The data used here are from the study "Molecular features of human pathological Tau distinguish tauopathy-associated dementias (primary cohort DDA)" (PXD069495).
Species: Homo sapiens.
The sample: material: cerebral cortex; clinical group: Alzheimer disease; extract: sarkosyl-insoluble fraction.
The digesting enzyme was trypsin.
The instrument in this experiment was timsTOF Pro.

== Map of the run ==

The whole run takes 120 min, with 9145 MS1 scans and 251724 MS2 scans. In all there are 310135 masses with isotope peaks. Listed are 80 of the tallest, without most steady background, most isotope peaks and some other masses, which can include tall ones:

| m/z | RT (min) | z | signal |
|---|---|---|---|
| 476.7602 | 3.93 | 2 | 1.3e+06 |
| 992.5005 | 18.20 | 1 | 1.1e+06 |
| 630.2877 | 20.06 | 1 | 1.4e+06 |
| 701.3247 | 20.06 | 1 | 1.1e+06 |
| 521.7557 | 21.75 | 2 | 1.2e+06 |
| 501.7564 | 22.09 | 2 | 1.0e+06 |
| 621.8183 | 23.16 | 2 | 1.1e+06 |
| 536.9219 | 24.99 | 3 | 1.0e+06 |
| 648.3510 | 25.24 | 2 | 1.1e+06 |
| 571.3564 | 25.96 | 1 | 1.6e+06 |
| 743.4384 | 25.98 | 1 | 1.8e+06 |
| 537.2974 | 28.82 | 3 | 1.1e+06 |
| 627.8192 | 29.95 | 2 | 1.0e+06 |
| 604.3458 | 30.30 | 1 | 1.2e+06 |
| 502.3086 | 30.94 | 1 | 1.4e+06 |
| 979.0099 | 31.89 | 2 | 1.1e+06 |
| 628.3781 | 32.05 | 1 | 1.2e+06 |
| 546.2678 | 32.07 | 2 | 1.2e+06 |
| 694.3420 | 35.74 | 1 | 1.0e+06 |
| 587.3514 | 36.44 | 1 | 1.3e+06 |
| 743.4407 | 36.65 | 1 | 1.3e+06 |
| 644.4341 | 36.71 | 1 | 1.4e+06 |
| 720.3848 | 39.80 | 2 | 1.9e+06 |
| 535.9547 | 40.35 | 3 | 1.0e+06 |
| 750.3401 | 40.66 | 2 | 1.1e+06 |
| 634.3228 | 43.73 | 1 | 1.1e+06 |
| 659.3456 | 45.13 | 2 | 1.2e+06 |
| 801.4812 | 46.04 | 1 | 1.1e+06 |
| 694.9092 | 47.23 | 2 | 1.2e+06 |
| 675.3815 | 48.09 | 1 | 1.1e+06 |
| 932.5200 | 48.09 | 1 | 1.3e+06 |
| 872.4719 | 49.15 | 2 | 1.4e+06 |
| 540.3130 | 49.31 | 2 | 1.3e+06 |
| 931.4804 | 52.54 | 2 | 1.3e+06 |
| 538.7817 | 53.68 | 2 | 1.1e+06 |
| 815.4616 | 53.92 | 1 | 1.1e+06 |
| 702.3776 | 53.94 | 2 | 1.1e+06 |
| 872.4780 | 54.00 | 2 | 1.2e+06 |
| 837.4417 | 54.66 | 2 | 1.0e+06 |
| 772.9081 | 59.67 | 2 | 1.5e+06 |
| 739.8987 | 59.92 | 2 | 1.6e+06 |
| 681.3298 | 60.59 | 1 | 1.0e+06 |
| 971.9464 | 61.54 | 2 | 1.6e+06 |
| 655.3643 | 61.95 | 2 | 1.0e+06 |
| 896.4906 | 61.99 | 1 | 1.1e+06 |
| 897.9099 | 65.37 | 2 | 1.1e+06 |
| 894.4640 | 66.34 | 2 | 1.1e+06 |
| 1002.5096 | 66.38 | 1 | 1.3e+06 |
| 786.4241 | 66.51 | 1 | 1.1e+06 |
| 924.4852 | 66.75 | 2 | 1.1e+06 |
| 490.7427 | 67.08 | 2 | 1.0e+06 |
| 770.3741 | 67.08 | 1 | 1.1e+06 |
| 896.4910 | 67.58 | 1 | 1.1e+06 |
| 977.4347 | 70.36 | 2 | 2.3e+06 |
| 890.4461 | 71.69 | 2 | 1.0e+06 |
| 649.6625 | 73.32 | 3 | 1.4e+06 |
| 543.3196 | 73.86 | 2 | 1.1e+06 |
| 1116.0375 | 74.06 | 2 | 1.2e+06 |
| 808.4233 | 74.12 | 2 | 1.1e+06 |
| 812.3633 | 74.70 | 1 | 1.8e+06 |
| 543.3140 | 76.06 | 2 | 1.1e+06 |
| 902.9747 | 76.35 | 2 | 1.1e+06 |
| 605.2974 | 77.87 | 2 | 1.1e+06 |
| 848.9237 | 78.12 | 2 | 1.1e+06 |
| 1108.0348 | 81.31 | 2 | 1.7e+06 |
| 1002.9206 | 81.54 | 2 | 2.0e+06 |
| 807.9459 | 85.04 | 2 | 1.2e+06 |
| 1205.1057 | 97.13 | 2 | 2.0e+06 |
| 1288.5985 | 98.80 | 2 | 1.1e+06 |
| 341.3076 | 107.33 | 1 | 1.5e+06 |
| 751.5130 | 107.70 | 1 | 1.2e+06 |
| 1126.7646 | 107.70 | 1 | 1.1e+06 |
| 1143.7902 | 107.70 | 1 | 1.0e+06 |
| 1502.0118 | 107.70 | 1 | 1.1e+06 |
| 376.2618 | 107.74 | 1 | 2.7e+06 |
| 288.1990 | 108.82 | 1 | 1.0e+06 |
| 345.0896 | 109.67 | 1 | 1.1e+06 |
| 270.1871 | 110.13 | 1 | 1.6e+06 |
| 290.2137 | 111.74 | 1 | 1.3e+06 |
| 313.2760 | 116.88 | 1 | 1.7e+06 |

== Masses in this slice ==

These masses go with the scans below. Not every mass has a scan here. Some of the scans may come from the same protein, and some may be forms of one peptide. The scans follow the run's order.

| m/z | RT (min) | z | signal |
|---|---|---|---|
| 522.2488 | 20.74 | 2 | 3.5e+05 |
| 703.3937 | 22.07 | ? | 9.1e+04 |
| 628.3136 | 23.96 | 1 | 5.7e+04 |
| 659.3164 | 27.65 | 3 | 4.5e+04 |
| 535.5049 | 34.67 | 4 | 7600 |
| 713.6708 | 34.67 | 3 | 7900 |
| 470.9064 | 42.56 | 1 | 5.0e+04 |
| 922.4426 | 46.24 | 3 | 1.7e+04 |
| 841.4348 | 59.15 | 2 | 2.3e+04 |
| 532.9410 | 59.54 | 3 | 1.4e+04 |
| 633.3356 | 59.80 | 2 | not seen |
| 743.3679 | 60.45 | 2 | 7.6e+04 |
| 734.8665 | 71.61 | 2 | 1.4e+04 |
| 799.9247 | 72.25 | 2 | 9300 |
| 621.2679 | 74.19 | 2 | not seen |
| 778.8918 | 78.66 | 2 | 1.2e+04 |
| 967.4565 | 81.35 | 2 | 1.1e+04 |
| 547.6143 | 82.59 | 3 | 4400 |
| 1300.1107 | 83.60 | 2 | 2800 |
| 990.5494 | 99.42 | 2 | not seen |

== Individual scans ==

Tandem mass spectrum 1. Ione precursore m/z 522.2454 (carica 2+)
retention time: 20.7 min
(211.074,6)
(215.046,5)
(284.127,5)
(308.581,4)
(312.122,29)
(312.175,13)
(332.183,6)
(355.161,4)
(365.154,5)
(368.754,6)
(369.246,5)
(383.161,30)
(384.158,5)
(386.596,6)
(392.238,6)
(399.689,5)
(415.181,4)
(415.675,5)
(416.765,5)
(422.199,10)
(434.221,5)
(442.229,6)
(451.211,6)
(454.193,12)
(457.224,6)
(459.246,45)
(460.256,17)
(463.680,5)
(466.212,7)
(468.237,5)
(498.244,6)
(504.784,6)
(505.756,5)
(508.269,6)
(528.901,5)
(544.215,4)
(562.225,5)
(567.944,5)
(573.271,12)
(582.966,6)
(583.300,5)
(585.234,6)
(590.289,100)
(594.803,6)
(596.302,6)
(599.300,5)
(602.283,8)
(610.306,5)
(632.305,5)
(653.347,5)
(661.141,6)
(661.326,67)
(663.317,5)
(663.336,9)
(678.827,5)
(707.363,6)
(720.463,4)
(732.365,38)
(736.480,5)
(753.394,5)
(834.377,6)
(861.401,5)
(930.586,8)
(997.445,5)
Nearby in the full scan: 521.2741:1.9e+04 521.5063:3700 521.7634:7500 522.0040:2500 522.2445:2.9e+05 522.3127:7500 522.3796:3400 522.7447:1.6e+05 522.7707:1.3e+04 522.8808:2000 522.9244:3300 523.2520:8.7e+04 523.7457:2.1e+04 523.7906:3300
Candidate peptides:
1. [Gln->pyro-Glu]-QAEADRSQR (0.50)
Fragment assignments: 284.127 is a(3), 312.122 is b(3), 383.161 is b(4), 422.199 is y(7)-H2O 2+, 661.326 is y(5), 732.365 is y(6), 861.401 is y(7)

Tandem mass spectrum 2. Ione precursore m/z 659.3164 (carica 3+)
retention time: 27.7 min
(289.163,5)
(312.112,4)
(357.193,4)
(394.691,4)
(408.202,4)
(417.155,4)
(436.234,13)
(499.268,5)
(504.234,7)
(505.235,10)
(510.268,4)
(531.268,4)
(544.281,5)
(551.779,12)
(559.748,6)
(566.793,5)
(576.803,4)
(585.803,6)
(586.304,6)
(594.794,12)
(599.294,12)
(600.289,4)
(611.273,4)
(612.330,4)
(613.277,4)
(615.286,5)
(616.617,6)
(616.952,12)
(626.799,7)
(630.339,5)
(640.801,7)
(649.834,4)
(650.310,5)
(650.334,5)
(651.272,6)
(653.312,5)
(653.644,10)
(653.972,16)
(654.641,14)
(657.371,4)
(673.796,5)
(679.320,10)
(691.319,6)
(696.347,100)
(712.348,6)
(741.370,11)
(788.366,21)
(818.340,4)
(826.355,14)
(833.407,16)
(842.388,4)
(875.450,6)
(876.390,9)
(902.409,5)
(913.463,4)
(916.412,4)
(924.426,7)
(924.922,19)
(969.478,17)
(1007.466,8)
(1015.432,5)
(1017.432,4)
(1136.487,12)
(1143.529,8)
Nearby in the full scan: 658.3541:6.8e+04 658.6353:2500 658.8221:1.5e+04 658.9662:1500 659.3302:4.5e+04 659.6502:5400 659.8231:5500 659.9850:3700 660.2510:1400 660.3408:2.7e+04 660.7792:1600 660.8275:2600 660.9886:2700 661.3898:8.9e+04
Candidate peptides:
1. KPVC[Propionamide]NQVEC[Propionamide]HPYFNR (0.99)
Fragment assignments: 289.163 is y(2), 312.112 is internal C[Propionamide]H, 417.155 is internal C[Propionamide]NQ, 436.234 is y(3), 499.268 is b(4), 504.234 is y(7) 2+, 559.748 is y(8)-H2O 2+, 599.294 is y(4), 613.277 is internal PVC[Propionamide]NQ, 616.617 is y(14) 3+, 616.952 is y(14) 3+ isotope, 640.801 is b(10) 2+, 653.312 is parent-H2O 3+, 653.644 is parent-NH3 3+, 673.796 is y(10)-NH3 2+, 679.320 is y(5)-NH3, 696.347 is y(5), 712.348 is internal PVC[Propionamide]NQV, 741.370 is b(6), 826.355 is y(12) 2+, 833.407 is y(6), 924.426 is y(14) 2+, 969.478 is b(8), 1007.466 is y(7), 1136.487 is y(8), 1143.529 is b(9)

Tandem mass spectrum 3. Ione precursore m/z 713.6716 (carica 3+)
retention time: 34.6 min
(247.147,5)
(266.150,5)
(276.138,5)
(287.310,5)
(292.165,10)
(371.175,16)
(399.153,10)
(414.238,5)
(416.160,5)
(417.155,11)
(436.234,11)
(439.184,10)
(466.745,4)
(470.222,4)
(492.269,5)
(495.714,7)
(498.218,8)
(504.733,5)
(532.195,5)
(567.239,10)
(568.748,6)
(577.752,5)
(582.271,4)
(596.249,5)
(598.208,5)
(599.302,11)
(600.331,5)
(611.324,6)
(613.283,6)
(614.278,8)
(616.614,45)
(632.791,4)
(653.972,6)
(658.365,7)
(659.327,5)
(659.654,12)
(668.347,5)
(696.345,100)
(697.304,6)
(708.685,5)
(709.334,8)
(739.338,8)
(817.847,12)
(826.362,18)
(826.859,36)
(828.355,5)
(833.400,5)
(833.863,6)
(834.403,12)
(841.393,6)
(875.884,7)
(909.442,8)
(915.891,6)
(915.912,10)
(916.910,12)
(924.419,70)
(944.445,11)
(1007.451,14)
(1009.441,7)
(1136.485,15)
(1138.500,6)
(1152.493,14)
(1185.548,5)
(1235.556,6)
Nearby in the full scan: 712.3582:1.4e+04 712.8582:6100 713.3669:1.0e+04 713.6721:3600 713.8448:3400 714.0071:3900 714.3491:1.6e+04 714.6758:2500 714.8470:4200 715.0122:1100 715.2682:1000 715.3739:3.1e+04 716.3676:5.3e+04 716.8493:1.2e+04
Against scan 2, the neutral mass is about 163.07 Da heavier. Shared peaks include scan 2's y(4), y(5), y(6), y(7), y(8), y(12) 2+, y(14) 2+ and y(14) 3+.
Candidate peptides:
1. YKPVC[Propionamide]NQVEC[Propionamide]HPYFNR (0.99)
Fragment assignments: 292.165 is b(2), 371.175 is internal PVC[Propionamide], 417.155 is internal C[Propionamide]NQ, 436.234 is y(3), 495.714 is y(7)-NH3 2+, 568.748 is y(8) 2+, 582.271 is y(4)-NH3, 599.302 is y(4), 616.614 is y(14) 3+, 696.345 is y(5), 739.338 is y(11) 2+, 817.847 is y(12)-NH3 2+, 826.362 is y(12) 2+, 833.400 is y(6), 875.884 is y(13) 2+, 915.912 is y(14)-NH3 2+, 916.910 is b(14)-H2O 2+, 924.419 is y(14) 2+, 1007.451 is y(7), 1136.485 is y(8), 1235.556 is y(9)

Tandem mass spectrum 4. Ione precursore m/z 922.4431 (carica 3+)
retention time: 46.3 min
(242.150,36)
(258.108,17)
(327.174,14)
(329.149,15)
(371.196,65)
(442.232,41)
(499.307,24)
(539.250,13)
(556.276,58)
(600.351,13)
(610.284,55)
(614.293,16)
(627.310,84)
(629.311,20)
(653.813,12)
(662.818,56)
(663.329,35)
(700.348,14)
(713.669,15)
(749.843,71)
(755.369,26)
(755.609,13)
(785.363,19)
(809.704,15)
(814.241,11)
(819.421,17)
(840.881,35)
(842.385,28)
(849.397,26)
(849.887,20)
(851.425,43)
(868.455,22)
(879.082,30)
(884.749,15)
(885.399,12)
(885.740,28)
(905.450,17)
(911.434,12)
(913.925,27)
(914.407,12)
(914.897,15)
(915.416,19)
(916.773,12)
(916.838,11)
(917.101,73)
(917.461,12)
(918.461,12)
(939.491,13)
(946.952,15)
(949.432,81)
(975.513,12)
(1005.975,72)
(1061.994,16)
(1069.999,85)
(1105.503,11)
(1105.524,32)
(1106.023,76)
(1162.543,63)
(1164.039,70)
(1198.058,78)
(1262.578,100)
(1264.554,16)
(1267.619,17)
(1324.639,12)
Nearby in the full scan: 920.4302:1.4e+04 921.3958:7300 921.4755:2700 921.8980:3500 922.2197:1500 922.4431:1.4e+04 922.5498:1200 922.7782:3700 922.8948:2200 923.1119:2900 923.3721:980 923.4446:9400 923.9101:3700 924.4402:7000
Candidate peptides:
1. LQEANAQLAEQAC[Propionamide]PHDVEM[Oxidation]TPVQR (0.99)
Fragment assignments: 242.150 is b(2), 258.108 is internal QE, 329.149 is internal QEA, 371.196 is b(3), 442.232 is b(4), 499.307 is y(4), 539.250 is b(5)-NH3, 556.276 is b(5), 600.351 is y(5), 610.284 is b(6)-NH3, 614.293 is y(10) 2+, 627.310 is b(6), 653.813 is y(11)-H2O 2+, 662.818 is y(11) 2+, 749.843 is y(12) 2+, 755.369 is b(7), 785.363 is y(13) 2+, 840.881 is y(14)-NH3 2+, 849.397 is y(14) 2+, 851.425 is b(8)-NH3, 868.455 is b(8), 884.749 is y(23) 3+, 913.925 is y(15) 2+, 916.773 is parent-NH3 3+, 939.491 is b(9), 949.432 is y(16) 2+, 1005.975 is y(17) 2+, 1069.999 is y(18) 2+, 1105.524 is y(19) 2+, 1106.023 is y(19) 2+ isotope, 1162.543 is y(20) 2+, 1198.058 is y(21) 2+, 1262.578 is y(22) 2+, 1267.619 is b(12), 1324.639 is y(11)

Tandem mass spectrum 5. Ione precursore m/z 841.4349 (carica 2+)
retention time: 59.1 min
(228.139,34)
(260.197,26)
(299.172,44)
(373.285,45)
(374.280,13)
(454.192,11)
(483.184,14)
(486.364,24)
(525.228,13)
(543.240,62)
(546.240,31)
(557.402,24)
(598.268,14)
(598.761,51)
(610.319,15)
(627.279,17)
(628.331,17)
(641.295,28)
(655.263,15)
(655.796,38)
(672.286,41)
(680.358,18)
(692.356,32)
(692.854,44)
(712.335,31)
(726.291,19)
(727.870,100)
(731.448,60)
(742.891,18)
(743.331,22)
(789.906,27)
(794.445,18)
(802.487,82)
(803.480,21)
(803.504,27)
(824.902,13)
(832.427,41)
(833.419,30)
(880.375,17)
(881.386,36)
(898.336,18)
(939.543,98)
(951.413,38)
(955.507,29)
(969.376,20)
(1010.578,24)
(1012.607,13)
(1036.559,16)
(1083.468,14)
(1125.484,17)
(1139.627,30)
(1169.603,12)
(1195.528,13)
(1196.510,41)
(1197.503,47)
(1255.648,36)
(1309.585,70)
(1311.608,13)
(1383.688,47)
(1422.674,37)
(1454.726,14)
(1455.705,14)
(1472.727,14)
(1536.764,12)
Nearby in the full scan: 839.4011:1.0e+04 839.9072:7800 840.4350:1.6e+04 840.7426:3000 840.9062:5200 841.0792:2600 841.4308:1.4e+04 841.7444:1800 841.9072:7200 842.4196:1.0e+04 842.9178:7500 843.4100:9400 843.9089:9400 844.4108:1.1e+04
Candidate peptides:
1. NLAEDEAHAC[Propionamide]AILIK (0.99)
Fragment assignments: 228.139 is b(2), 260.197 is y(2), 299.172 is b(3), 373.285 is y(3), 486.364 is y(4), 525.228 is b(5)-H2O, 543.240 is b(5), 557.402 is y(5), 598.761 is b(11) 2+, 655.263 is b(6)-NH3, 672.286 is b(6), 692.356 is y(12) 2+, 692.854 is y(12) 2+ isotope, 726.291 is b(7)-NH3, 727.870 is y(13) 2+, 731.448 is y(6), 743.331 is b(7), 802.487 is y(7), 832.427 is parent-H2O 2+, 880.375 is b(8), 939.543 is y(8), 951.413 is b(9), 1010.578 is y(9), 1125.484 is b(10), 1139.627 is y(10), 1196.510 is b(11), 1309.585 is b(12), 1383.688 is y(12), 1422.674 is b(13), 1454.726 is y(13)

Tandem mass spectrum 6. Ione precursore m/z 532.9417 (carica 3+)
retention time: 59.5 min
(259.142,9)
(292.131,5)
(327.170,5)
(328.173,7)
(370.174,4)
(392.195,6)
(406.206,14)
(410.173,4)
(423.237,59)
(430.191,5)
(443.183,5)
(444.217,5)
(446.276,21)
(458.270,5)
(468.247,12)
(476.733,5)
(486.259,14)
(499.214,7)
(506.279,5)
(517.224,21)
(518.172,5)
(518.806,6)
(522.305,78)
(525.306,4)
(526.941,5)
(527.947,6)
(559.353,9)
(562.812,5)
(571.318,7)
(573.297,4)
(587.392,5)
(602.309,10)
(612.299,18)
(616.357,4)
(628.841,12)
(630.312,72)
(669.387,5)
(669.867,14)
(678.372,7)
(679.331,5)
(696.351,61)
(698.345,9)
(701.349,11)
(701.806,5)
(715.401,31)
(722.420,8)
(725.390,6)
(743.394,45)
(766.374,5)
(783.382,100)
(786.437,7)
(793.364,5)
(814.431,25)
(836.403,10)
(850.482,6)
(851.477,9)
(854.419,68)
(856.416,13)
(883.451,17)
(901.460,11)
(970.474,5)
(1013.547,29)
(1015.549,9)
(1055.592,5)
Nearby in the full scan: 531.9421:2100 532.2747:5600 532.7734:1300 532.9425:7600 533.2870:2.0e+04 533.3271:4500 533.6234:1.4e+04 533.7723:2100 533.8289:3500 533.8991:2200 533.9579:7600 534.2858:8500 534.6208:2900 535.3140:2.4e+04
Candidate peptides:
1. KEDISGIASC[Propionamide]VFTR (0.99)
Fragment assignments: 259.142 is y(2)-NH3, 392.195 is y(6) 2+, 406.206 is y(3)-NH3, 423.237 is y(3), 468.247 is b(4)-H2O, 486.259 is b(4), 522.305 is y(4), 526.941 is parent-H2O 3+, 573.297 is b(5), 612.299 is b(6)-H2O, 630.312 is b(6), 679.331 is y(5)-NH3, 696.351 is y(5), 715.401 is a(7), 725.390 is b(7)-H2O, 743.394 is b(7), 783.382 is y(6), 786.437 is a(8), 814.431 is b(8), 836.403 is y(7)-H2O, 854.419 is y(7), 883.451 is b(9)-H2O, 901.460 is b(9)

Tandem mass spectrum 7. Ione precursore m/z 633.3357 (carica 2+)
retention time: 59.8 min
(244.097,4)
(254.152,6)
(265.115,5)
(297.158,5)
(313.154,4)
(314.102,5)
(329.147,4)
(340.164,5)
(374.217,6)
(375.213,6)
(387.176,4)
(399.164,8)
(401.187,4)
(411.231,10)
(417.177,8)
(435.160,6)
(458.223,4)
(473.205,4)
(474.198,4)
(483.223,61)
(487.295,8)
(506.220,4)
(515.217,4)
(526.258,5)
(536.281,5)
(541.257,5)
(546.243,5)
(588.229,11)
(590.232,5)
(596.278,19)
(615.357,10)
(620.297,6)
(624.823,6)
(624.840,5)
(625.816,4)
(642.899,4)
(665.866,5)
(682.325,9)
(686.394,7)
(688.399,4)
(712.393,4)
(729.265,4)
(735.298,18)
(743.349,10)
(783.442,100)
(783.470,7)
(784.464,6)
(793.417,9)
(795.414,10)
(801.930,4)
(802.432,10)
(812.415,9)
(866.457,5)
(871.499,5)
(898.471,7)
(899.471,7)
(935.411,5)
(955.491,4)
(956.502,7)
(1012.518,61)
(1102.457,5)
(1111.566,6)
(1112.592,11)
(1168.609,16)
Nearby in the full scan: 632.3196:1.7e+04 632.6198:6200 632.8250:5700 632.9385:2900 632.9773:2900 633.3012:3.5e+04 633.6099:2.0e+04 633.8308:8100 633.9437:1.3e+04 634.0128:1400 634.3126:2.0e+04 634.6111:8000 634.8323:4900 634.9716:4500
Candidate peptides:
1. PGVGGDPAQLAQR (0.99)
Fragment assignments: 254.152 is b(3), 297.158 is internal PAQ, 329.147 is internal VGGD, 374.217 is y(3), 483.223 is b(6), 487.295 is y(4), 615.357 is y(5), 624.823 is parent-NH3 2+, 686.394 is y(6), 783.442 is y(7), 898.471 is y(8), 899.471 is y(8) isotope, 955.491 is y(9), 1012.518 is y(10), 1111.566 is y(11), 1168.609 is y(12)

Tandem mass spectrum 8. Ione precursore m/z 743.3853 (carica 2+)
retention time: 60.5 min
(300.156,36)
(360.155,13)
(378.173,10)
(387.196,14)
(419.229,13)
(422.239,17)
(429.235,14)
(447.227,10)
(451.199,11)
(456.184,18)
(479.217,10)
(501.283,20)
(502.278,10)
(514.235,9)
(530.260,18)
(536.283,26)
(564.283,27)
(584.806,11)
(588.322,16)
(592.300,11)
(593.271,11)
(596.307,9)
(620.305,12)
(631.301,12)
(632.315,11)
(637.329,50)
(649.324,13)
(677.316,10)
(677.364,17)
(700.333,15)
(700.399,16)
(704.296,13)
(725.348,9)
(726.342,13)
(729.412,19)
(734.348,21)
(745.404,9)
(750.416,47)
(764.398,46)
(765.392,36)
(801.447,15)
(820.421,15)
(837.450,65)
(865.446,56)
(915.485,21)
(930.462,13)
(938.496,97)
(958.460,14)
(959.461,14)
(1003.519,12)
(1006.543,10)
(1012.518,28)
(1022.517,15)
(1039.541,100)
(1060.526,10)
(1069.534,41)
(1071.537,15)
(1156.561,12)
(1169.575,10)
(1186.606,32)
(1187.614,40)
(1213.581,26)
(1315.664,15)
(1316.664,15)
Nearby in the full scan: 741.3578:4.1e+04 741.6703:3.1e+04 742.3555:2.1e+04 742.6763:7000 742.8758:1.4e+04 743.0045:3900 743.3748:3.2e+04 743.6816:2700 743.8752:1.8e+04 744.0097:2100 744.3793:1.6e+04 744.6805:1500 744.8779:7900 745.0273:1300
Candidate peptides:
1. VAEFTTSLTNFQK (0.99)
Fragment assignments: 300.156 is b(3), 419.229 is y(7) 2+, 422.239 is y(3), 447.227 is b(4), 479.217 is internal EFTT, 530.260 is b(5)-H2O, 536.283 is y(4), 584.806 is y(10)-H2O 2+, 620.305 is y(5)-NH3, 631.301 is b(6)-H2O, 637.329 is y(5), 649.324 is b(6), 750.416 is y(6), 820.421 is y(7)-NH3, 837.450 is y(7), 938.496 is y(8), 1022.517 is y(9)-NH3, 1039.541 is y(9), 1169.575 is y(10)-NH3, 1186.606 is y(10), 1187.614 is y(10) isotope, 1315.664 is y(11), 1316.664 is y(11) isotope

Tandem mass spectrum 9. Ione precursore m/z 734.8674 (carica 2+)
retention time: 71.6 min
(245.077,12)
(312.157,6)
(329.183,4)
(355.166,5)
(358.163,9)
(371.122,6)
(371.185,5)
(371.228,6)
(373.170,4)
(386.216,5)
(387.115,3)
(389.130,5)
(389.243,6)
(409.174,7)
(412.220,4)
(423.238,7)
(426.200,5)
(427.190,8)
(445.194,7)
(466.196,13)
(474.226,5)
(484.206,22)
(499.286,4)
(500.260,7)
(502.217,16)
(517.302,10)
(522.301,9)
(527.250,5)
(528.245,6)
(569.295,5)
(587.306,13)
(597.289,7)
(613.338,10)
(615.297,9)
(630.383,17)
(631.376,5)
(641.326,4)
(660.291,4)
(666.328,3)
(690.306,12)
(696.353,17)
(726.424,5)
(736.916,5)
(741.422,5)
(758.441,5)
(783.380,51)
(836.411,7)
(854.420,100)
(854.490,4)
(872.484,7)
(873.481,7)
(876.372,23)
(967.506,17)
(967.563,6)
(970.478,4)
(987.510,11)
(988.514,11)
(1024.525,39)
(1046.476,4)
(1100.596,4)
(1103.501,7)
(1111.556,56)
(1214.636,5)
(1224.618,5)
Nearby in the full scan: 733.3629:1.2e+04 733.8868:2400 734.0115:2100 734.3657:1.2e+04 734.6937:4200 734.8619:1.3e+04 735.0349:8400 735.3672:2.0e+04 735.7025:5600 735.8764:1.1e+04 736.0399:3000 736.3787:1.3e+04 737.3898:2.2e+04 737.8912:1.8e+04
Compared with scan 6, the neutral mass is about 128.08 Da lighter. The peaks in common include that scan's y(3), y(4), y(5), y(6) and y(7). Moved by the same mass: that scan's b(6) to 502.217 (b(5) here), b(7) to 615.297 (b(6) here).
Candidate peptides:
1. EDISGIASC[Propionamide]VFTR (0.98)
Fragment assignments: 245.077 is b(2), 329.183 is internal SGIA, 358.163 is b(3), 371.228 is internal ISGI, 373.170 is internal DISG, 423.238 is y(3), 427.190 is b(4)-H2O, 445.194 is b(4), 484.206 is b(5)-H2O, 502.217 is b(5), 522.301 is y(4), 587.306 is a(6), 597.289 is b(6)-H2O, 615.297 is b(6), 696.353 is y(5), 783.380 is y(6), 836.411 is y(7)-H2O, 854.420 is y(7), 967.506 is y(8), 1024.525 is y(9), 1046.476 is b(10), 1111.556 is y(10)

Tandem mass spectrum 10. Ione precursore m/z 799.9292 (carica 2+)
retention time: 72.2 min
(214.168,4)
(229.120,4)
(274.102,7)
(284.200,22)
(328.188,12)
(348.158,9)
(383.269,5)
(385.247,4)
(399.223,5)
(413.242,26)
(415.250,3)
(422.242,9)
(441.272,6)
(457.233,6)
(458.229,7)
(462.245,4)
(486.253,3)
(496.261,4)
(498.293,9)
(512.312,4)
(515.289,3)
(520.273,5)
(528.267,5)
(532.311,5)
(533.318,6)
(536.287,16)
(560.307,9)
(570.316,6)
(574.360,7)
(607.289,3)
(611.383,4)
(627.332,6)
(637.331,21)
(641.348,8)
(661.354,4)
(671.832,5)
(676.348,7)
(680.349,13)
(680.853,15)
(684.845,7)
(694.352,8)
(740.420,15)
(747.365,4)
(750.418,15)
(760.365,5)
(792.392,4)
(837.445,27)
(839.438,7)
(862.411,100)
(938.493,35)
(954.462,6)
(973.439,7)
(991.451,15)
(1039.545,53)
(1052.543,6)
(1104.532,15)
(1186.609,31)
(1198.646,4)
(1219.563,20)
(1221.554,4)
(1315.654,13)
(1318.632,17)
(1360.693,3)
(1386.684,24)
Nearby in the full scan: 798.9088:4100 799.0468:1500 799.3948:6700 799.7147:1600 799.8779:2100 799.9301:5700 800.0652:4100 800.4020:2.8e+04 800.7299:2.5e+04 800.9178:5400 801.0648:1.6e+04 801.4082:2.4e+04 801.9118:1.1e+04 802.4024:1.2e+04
Relative to scan 8, this peptide measures about 113.09 Da heavier. Recurring here: that scan's y(4), y(5), y(6), y(7), y(8), y(9), y(10) and y(11). Shifted by that mass: scan 8's b(3) to 413.242 (b(4) here), b(4) to 560.307 (b(5) here).
Candidate peptides:
1. LVAEFTTSLTNFQK (0.99)
Fragment assignments: 284.200 is b(3), 348.158 is internal AEF, 385.247 is a(4), 413.242 is b(4), 422.242 is y(3), 520.273 is y(9) 2+, 532.311 is a(5), 536.287 is y(4), 560.307 is b(5), 637.331 is y(5), 661.354 is b(6), 684.845 is y(12)-H2O 2+, 750.418 is y(6), 837.445 is y(7), 938.493 is y(8), 1039.545 is y(9), 1186.609 is y(10), 1315.654 is y(11), 1386.684 is y(12)

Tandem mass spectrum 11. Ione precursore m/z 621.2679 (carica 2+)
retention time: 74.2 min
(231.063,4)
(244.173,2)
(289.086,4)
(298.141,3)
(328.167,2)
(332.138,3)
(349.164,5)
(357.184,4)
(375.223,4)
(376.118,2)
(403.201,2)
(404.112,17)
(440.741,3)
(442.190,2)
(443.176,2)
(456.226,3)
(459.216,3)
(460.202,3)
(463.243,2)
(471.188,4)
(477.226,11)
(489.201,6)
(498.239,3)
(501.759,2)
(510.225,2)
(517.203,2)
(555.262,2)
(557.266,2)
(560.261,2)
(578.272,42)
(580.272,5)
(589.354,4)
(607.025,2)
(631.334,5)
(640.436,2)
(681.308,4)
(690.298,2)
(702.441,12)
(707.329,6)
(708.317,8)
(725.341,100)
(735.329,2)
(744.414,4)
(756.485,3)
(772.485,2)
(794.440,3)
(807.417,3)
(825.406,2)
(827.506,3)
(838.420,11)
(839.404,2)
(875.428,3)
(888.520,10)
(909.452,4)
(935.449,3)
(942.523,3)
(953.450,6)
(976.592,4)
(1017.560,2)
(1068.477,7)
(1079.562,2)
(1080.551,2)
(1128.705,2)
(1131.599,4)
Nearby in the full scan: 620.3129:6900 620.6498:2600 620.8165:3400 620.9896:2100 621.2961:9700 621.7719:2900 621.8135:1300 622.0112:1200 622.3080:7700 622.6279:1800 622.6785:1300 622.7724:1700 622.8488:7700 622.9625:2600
Candidate peptides:
1. [Acetyl]-MDDIFTQC[Propionamide]R (0.99)
Fragment assignments: 231.063 is internal DD, 289.086 is b(2), 332.138 is y(2)-NH3, 349.164 is y(2), 376.118 is a(3), 404.112 is b(3), 459.216 is y(3)-H2O, 460.202 is y(3)-NH3, 477.226 is y(3), 489.201 is a(4), 517.203 is b(4), 560.261 is y(4)-H2O, 578.272 is y(4), 707.329 is y(5)-H2O, 708.317 is y(5)-NH3, 725.341 is y(5), 838.420 is y(6), 935.449 is y(7)-H2O, 953.450 is y(7), 1068.477 is y(8)

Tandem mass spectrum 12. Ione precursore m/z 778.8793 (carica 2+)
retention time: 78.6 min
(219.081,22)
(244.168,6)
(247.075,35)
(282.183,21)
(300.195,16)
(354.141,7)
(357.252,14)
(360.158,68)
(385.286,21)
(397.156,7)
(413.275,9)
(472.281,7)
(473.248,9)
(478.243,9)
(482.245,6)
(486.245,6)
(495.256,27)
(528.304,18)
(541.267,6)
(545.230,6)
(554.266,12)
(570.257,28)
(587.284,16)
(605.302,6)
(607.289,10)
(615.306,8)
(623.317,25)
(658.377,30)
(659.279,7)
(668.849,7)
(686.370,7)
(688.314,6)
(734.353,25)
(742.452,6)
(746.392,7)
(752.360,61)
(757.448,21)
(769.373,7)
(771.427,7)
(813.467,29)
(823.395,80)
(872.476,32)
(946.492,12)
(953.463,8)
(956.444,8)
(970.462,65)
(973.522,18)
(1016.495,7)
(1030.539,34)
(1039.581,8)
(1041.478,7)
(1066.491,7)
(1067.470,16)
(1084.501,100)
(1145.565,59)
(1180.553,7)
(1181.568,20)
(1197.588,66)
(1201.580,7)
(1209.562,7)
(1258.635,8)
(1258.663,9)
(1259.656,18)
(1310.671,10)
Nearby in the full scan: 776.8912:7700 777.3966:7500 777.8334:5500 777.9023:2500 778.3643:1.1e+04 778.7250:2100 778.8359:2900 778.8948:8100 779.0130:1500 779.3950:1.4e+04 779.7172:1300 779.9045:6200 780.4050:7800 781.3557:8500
Candidate peptides:
1. DMILNFAEQNSFK (0.99)
Fragment assignments: 219.081 is a(2), 247.075 is b(2), 360.158 is b(3), 473.248 is b(4), 495.256 is y(4), 570.257 is b(5)-NH3, 587.284 is b(5), 605.302 is y(5)-H2O, 623.317 is y(5), 734.353 is b(6), 752.360 is y(6), 823.395 is y(7), 970.462 is y(8), 1066.491 is y(9)-H2O, 1067.470 is y(9)-NH3, 1084.501 is y(9), 1180.553 is y(10)-NH3, 1197.588 is y(10), 1310.671 is y(11)
Further peaks fit a co-eluting peptide: VSLLDGTDVSVDLPK, charge 2, m/z 779.42; its peaks: 357.252 is y(3), 413.275 is b(4), 528.304 is b(5), 658.377 is y(6), 686.370 is b(7), 757.448 is y(7), 872.476 is y(8), 973.522 is y(9), 1030.539 is y(10), 1145.565 is y(11)

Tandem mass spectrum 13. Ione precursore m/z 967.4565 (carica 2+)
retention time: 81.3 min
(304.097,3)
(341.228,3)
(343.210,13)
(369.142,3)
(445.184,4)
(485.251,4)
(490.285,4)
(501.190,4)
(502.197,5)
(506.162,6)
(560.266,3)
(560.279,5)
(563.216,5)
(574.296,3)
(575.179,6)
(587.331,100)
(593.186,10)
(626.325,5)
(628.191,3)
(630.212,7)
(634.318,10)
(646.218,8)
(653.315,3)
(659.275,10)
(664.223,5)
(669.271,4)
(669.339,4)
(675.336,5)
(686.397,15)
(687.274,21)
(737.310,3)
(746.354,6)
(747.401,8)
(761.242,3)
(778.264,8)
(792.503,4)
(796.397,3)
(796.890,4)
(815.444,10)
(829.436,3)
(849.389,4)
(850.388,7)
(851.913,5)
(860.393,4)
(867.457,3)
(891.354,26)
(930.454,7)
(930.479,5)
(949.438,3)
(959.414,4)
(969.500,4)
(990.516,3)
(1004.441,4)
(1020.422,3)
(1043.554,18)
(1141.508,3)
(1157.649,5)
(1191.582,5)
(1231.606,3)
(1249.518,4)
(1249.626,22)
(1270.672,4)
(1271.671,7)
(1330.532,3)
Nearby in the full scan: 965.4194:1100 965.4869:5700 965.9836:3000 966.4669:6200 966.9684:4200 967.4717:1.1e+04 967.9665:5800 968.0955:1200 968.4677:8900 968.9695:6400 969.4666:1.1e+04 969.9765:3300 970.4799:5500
Candidate peptides:
1. [Formyl]-GSMSDSANILDEVPFPAR (0.80)
2. GS[Formyl]MSDSANILDEVPFPAR (0.05)
Too few site-determining ions to place the modification firmly.
Fragment assignments under the best match: 304.097 is b(3), 343.210 is y(3), 490.285 is y(4), 506.162 is b(5), 575.179 is b(6)-H2O, 587.331 is y(5), 593.186 is b(6), 646.218 is b(7)-H2O, 664.223 is b(7), 686.397 is y(6), 761.242 is b(8)-NH3, 778.264 is b(8), 815.444 is y(7), 891.354 is b(9), 930.479 is y(8), 1004.441 is b(10), 1043.554 is y(9), 1270.672 is y(11), 1271.671 is y(11) isotope, 1330.532 is b(13)-NH3

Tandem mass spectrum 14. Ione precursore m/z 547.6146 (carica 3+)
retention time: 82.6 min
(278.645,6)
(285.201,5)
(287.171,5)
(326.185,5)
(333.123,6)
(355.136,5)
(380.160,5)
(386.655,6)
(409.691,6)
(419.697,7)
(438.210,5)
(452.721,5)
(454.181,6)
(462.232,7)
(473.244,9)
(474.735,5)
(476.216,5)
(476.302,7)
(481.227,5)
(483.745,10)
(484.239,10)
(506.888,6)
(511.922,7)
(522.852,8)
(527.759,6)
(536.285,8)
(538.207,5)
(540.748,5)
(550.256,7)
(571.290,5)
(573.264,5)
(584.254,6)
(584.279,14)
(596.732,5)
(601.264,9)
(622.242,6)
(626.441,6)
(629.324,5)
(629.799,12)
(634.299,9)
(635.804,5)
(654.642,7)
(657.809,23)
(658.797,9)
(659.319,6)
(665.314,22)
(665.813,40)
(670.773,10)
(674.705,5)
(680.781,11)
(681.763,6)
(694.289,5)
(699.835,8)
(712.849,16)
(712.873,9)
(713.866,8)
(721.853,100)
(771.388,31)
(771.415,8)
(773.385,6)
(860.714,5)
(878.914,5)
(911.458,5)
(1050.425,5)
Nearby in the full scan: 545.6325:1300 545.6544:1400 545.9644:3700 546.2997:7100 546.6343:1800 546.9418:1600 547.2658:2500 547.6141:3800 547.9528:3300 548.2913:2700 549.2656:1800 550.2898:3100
Candidate peptides: unassigned

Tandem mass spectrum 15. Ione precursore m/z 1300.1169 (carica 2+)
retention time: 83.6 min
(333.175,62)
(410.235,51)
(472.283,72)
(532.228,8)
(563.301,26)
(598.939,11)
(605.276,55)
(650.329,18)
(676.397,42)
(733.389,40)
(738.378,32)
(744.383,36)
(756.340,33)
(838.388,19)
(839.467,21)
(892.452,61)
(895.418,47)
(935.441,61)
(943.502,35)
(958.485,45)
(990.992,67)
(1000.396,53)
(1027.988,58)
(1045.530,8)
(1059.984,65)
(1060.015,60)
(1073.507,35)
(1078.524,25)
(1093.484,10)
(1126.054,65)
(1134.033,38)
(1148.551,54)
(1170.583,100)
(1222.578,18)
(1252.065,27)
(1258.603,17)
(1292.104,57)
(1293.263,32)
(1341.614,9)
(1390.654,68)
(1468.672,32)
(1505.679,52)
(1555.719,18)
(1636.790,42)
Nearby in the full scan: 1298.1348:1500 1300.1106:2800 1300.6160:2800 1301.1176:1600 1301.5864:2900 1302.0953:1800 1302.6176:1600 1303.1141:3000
Candidate peptides: no reliable match

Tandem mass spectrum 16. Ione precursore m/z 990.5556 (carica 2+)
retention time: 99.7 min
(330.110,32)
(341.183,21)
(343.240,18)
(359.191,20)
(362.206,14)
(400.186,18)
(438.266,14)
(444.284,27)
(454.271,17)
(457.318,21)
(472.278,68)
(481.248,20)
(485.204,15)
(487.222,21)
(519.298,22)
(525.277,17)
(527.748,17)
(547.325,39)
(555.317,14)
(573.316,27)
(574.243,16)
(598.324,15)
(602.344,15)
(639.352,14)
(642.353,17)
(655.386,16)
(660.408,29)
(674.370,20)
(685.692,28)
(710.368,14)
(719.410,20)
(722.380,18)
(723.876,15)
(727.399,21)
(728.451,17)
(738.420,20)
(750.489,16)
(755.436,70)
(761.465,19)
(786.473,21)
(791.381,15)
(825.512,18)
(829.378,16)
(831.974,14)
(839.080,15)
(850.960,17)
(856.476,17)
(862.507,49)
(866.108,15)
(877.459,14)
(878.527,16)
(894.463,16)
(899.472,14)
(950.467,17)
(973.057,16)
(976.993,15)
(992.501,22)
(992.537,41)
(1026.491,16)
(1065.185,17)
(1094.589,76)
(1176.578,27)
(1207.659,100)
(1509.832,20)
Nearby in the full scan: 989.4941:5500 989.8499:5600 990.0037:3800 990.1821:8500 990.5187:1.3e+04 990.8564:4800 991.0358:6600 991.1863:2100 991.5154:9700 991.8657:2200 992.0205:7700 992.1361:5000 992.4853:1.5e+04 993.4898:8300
Candidate peptides:
1. TSLGITTVLTMTTLSTIAR (0.99)
Fragment assignments: 341.183 is b(4)-H2O, 359.191 is b(4), 444.284 is a(5), 454.271 is b(5)-H2O, 472.278 is b(5), 547.325 is y(5), 555.317 is b(6)-H2O, 573.316 is b(6), 660.408 is y(6), 674.370 is b(7), 755.436 is b(8)-H2O, 761.465 is y(7), 862.507 is y(8), 1094.589 is y(10), 1207.659 is y(11)

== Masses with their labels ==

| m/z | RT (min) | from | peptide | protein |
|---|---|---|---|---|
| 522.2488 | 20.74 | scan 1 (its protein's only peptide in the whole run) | [Gln->pyro-Glu]-QAEADRSQR (uncertain) | DGAT2, if the peptide is right (rests on one peptide) |
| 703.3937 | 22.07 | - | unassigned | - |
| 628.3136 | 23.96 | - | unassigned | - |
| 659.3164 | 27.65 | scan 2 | KPVC[Propionamide]NQVEC[Propionamide]HPYFNR | AKR1C3 |
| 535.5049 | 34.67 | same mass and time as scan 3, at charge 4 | YKPVC[Propionamide]NQVEC[Propionamide]HPYFNR | AKR1C3 |
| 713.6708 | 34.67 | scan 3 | YKPVC[Propionamide]NQVEC[Propionamide]HPYFNR | AKR1C3 |
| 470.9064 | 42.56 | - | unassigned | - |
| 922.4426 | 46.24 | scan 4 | LQEANAQLAEQAC[Propionamide]PHDVEM[Oxidation]TPVQR | LLGL1 |
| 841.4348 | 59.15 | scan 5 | NLAEDEAHAC[Propionamide]AILIK | LLGL1 |
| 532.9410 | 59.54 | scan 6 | KEDISGIASC[Propionamide]VFTR | LLGL1 |
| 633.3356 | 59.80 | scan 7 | PGVGGDPAQLAQR | STX7 |
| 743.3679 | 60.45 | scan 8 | VAEFTTSLTNFQK | STX7 |
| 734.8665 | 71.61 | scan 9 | EDISGIASC[Propionamide]VFTR | LLGL1 |
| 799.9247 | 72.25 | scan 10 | LVAEFTTSLTNFQK | STX7 |
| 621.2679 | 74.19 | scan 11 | [Acetyl]-MDDIFTQC[Propionamide]R | ILK |
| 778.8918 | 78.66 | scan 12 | DMILNFAEQNSFK | PFKFB2 |
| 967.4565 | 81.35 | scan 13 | [Formyl]-GSMSDSANILDEVPFPAR (site uncertain) | MLC1 |
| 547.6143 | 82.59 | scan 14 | unassigned | - |
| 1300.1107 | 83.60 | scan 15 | unassigned | - |
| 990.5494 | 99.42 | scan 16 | TSLGITTVLTMTTLSTIAR | GABRG2 (or a close relative) |

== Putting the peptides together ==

- Scans 2 and 3: 2 peptides of Aldo-keto reductase family 1 member C3 (AKR1C3, P42330). These scans cover residues 184-199 of its 323 residues.
- Scans 4, 5, 6 and 9: 4 peptides of Lethal(2) giant larvae protein homolog 1 (LLGL1, Q15334). These scans cover residues 685-708, 906-919 and 1050-1064 of its 1064 residues.
- Scans 7, 8 and 10: 3 peptides of Syntaxin-7 (STX7, O15400). These scans cover residues 5-17 and 93-106 of its 261 residues.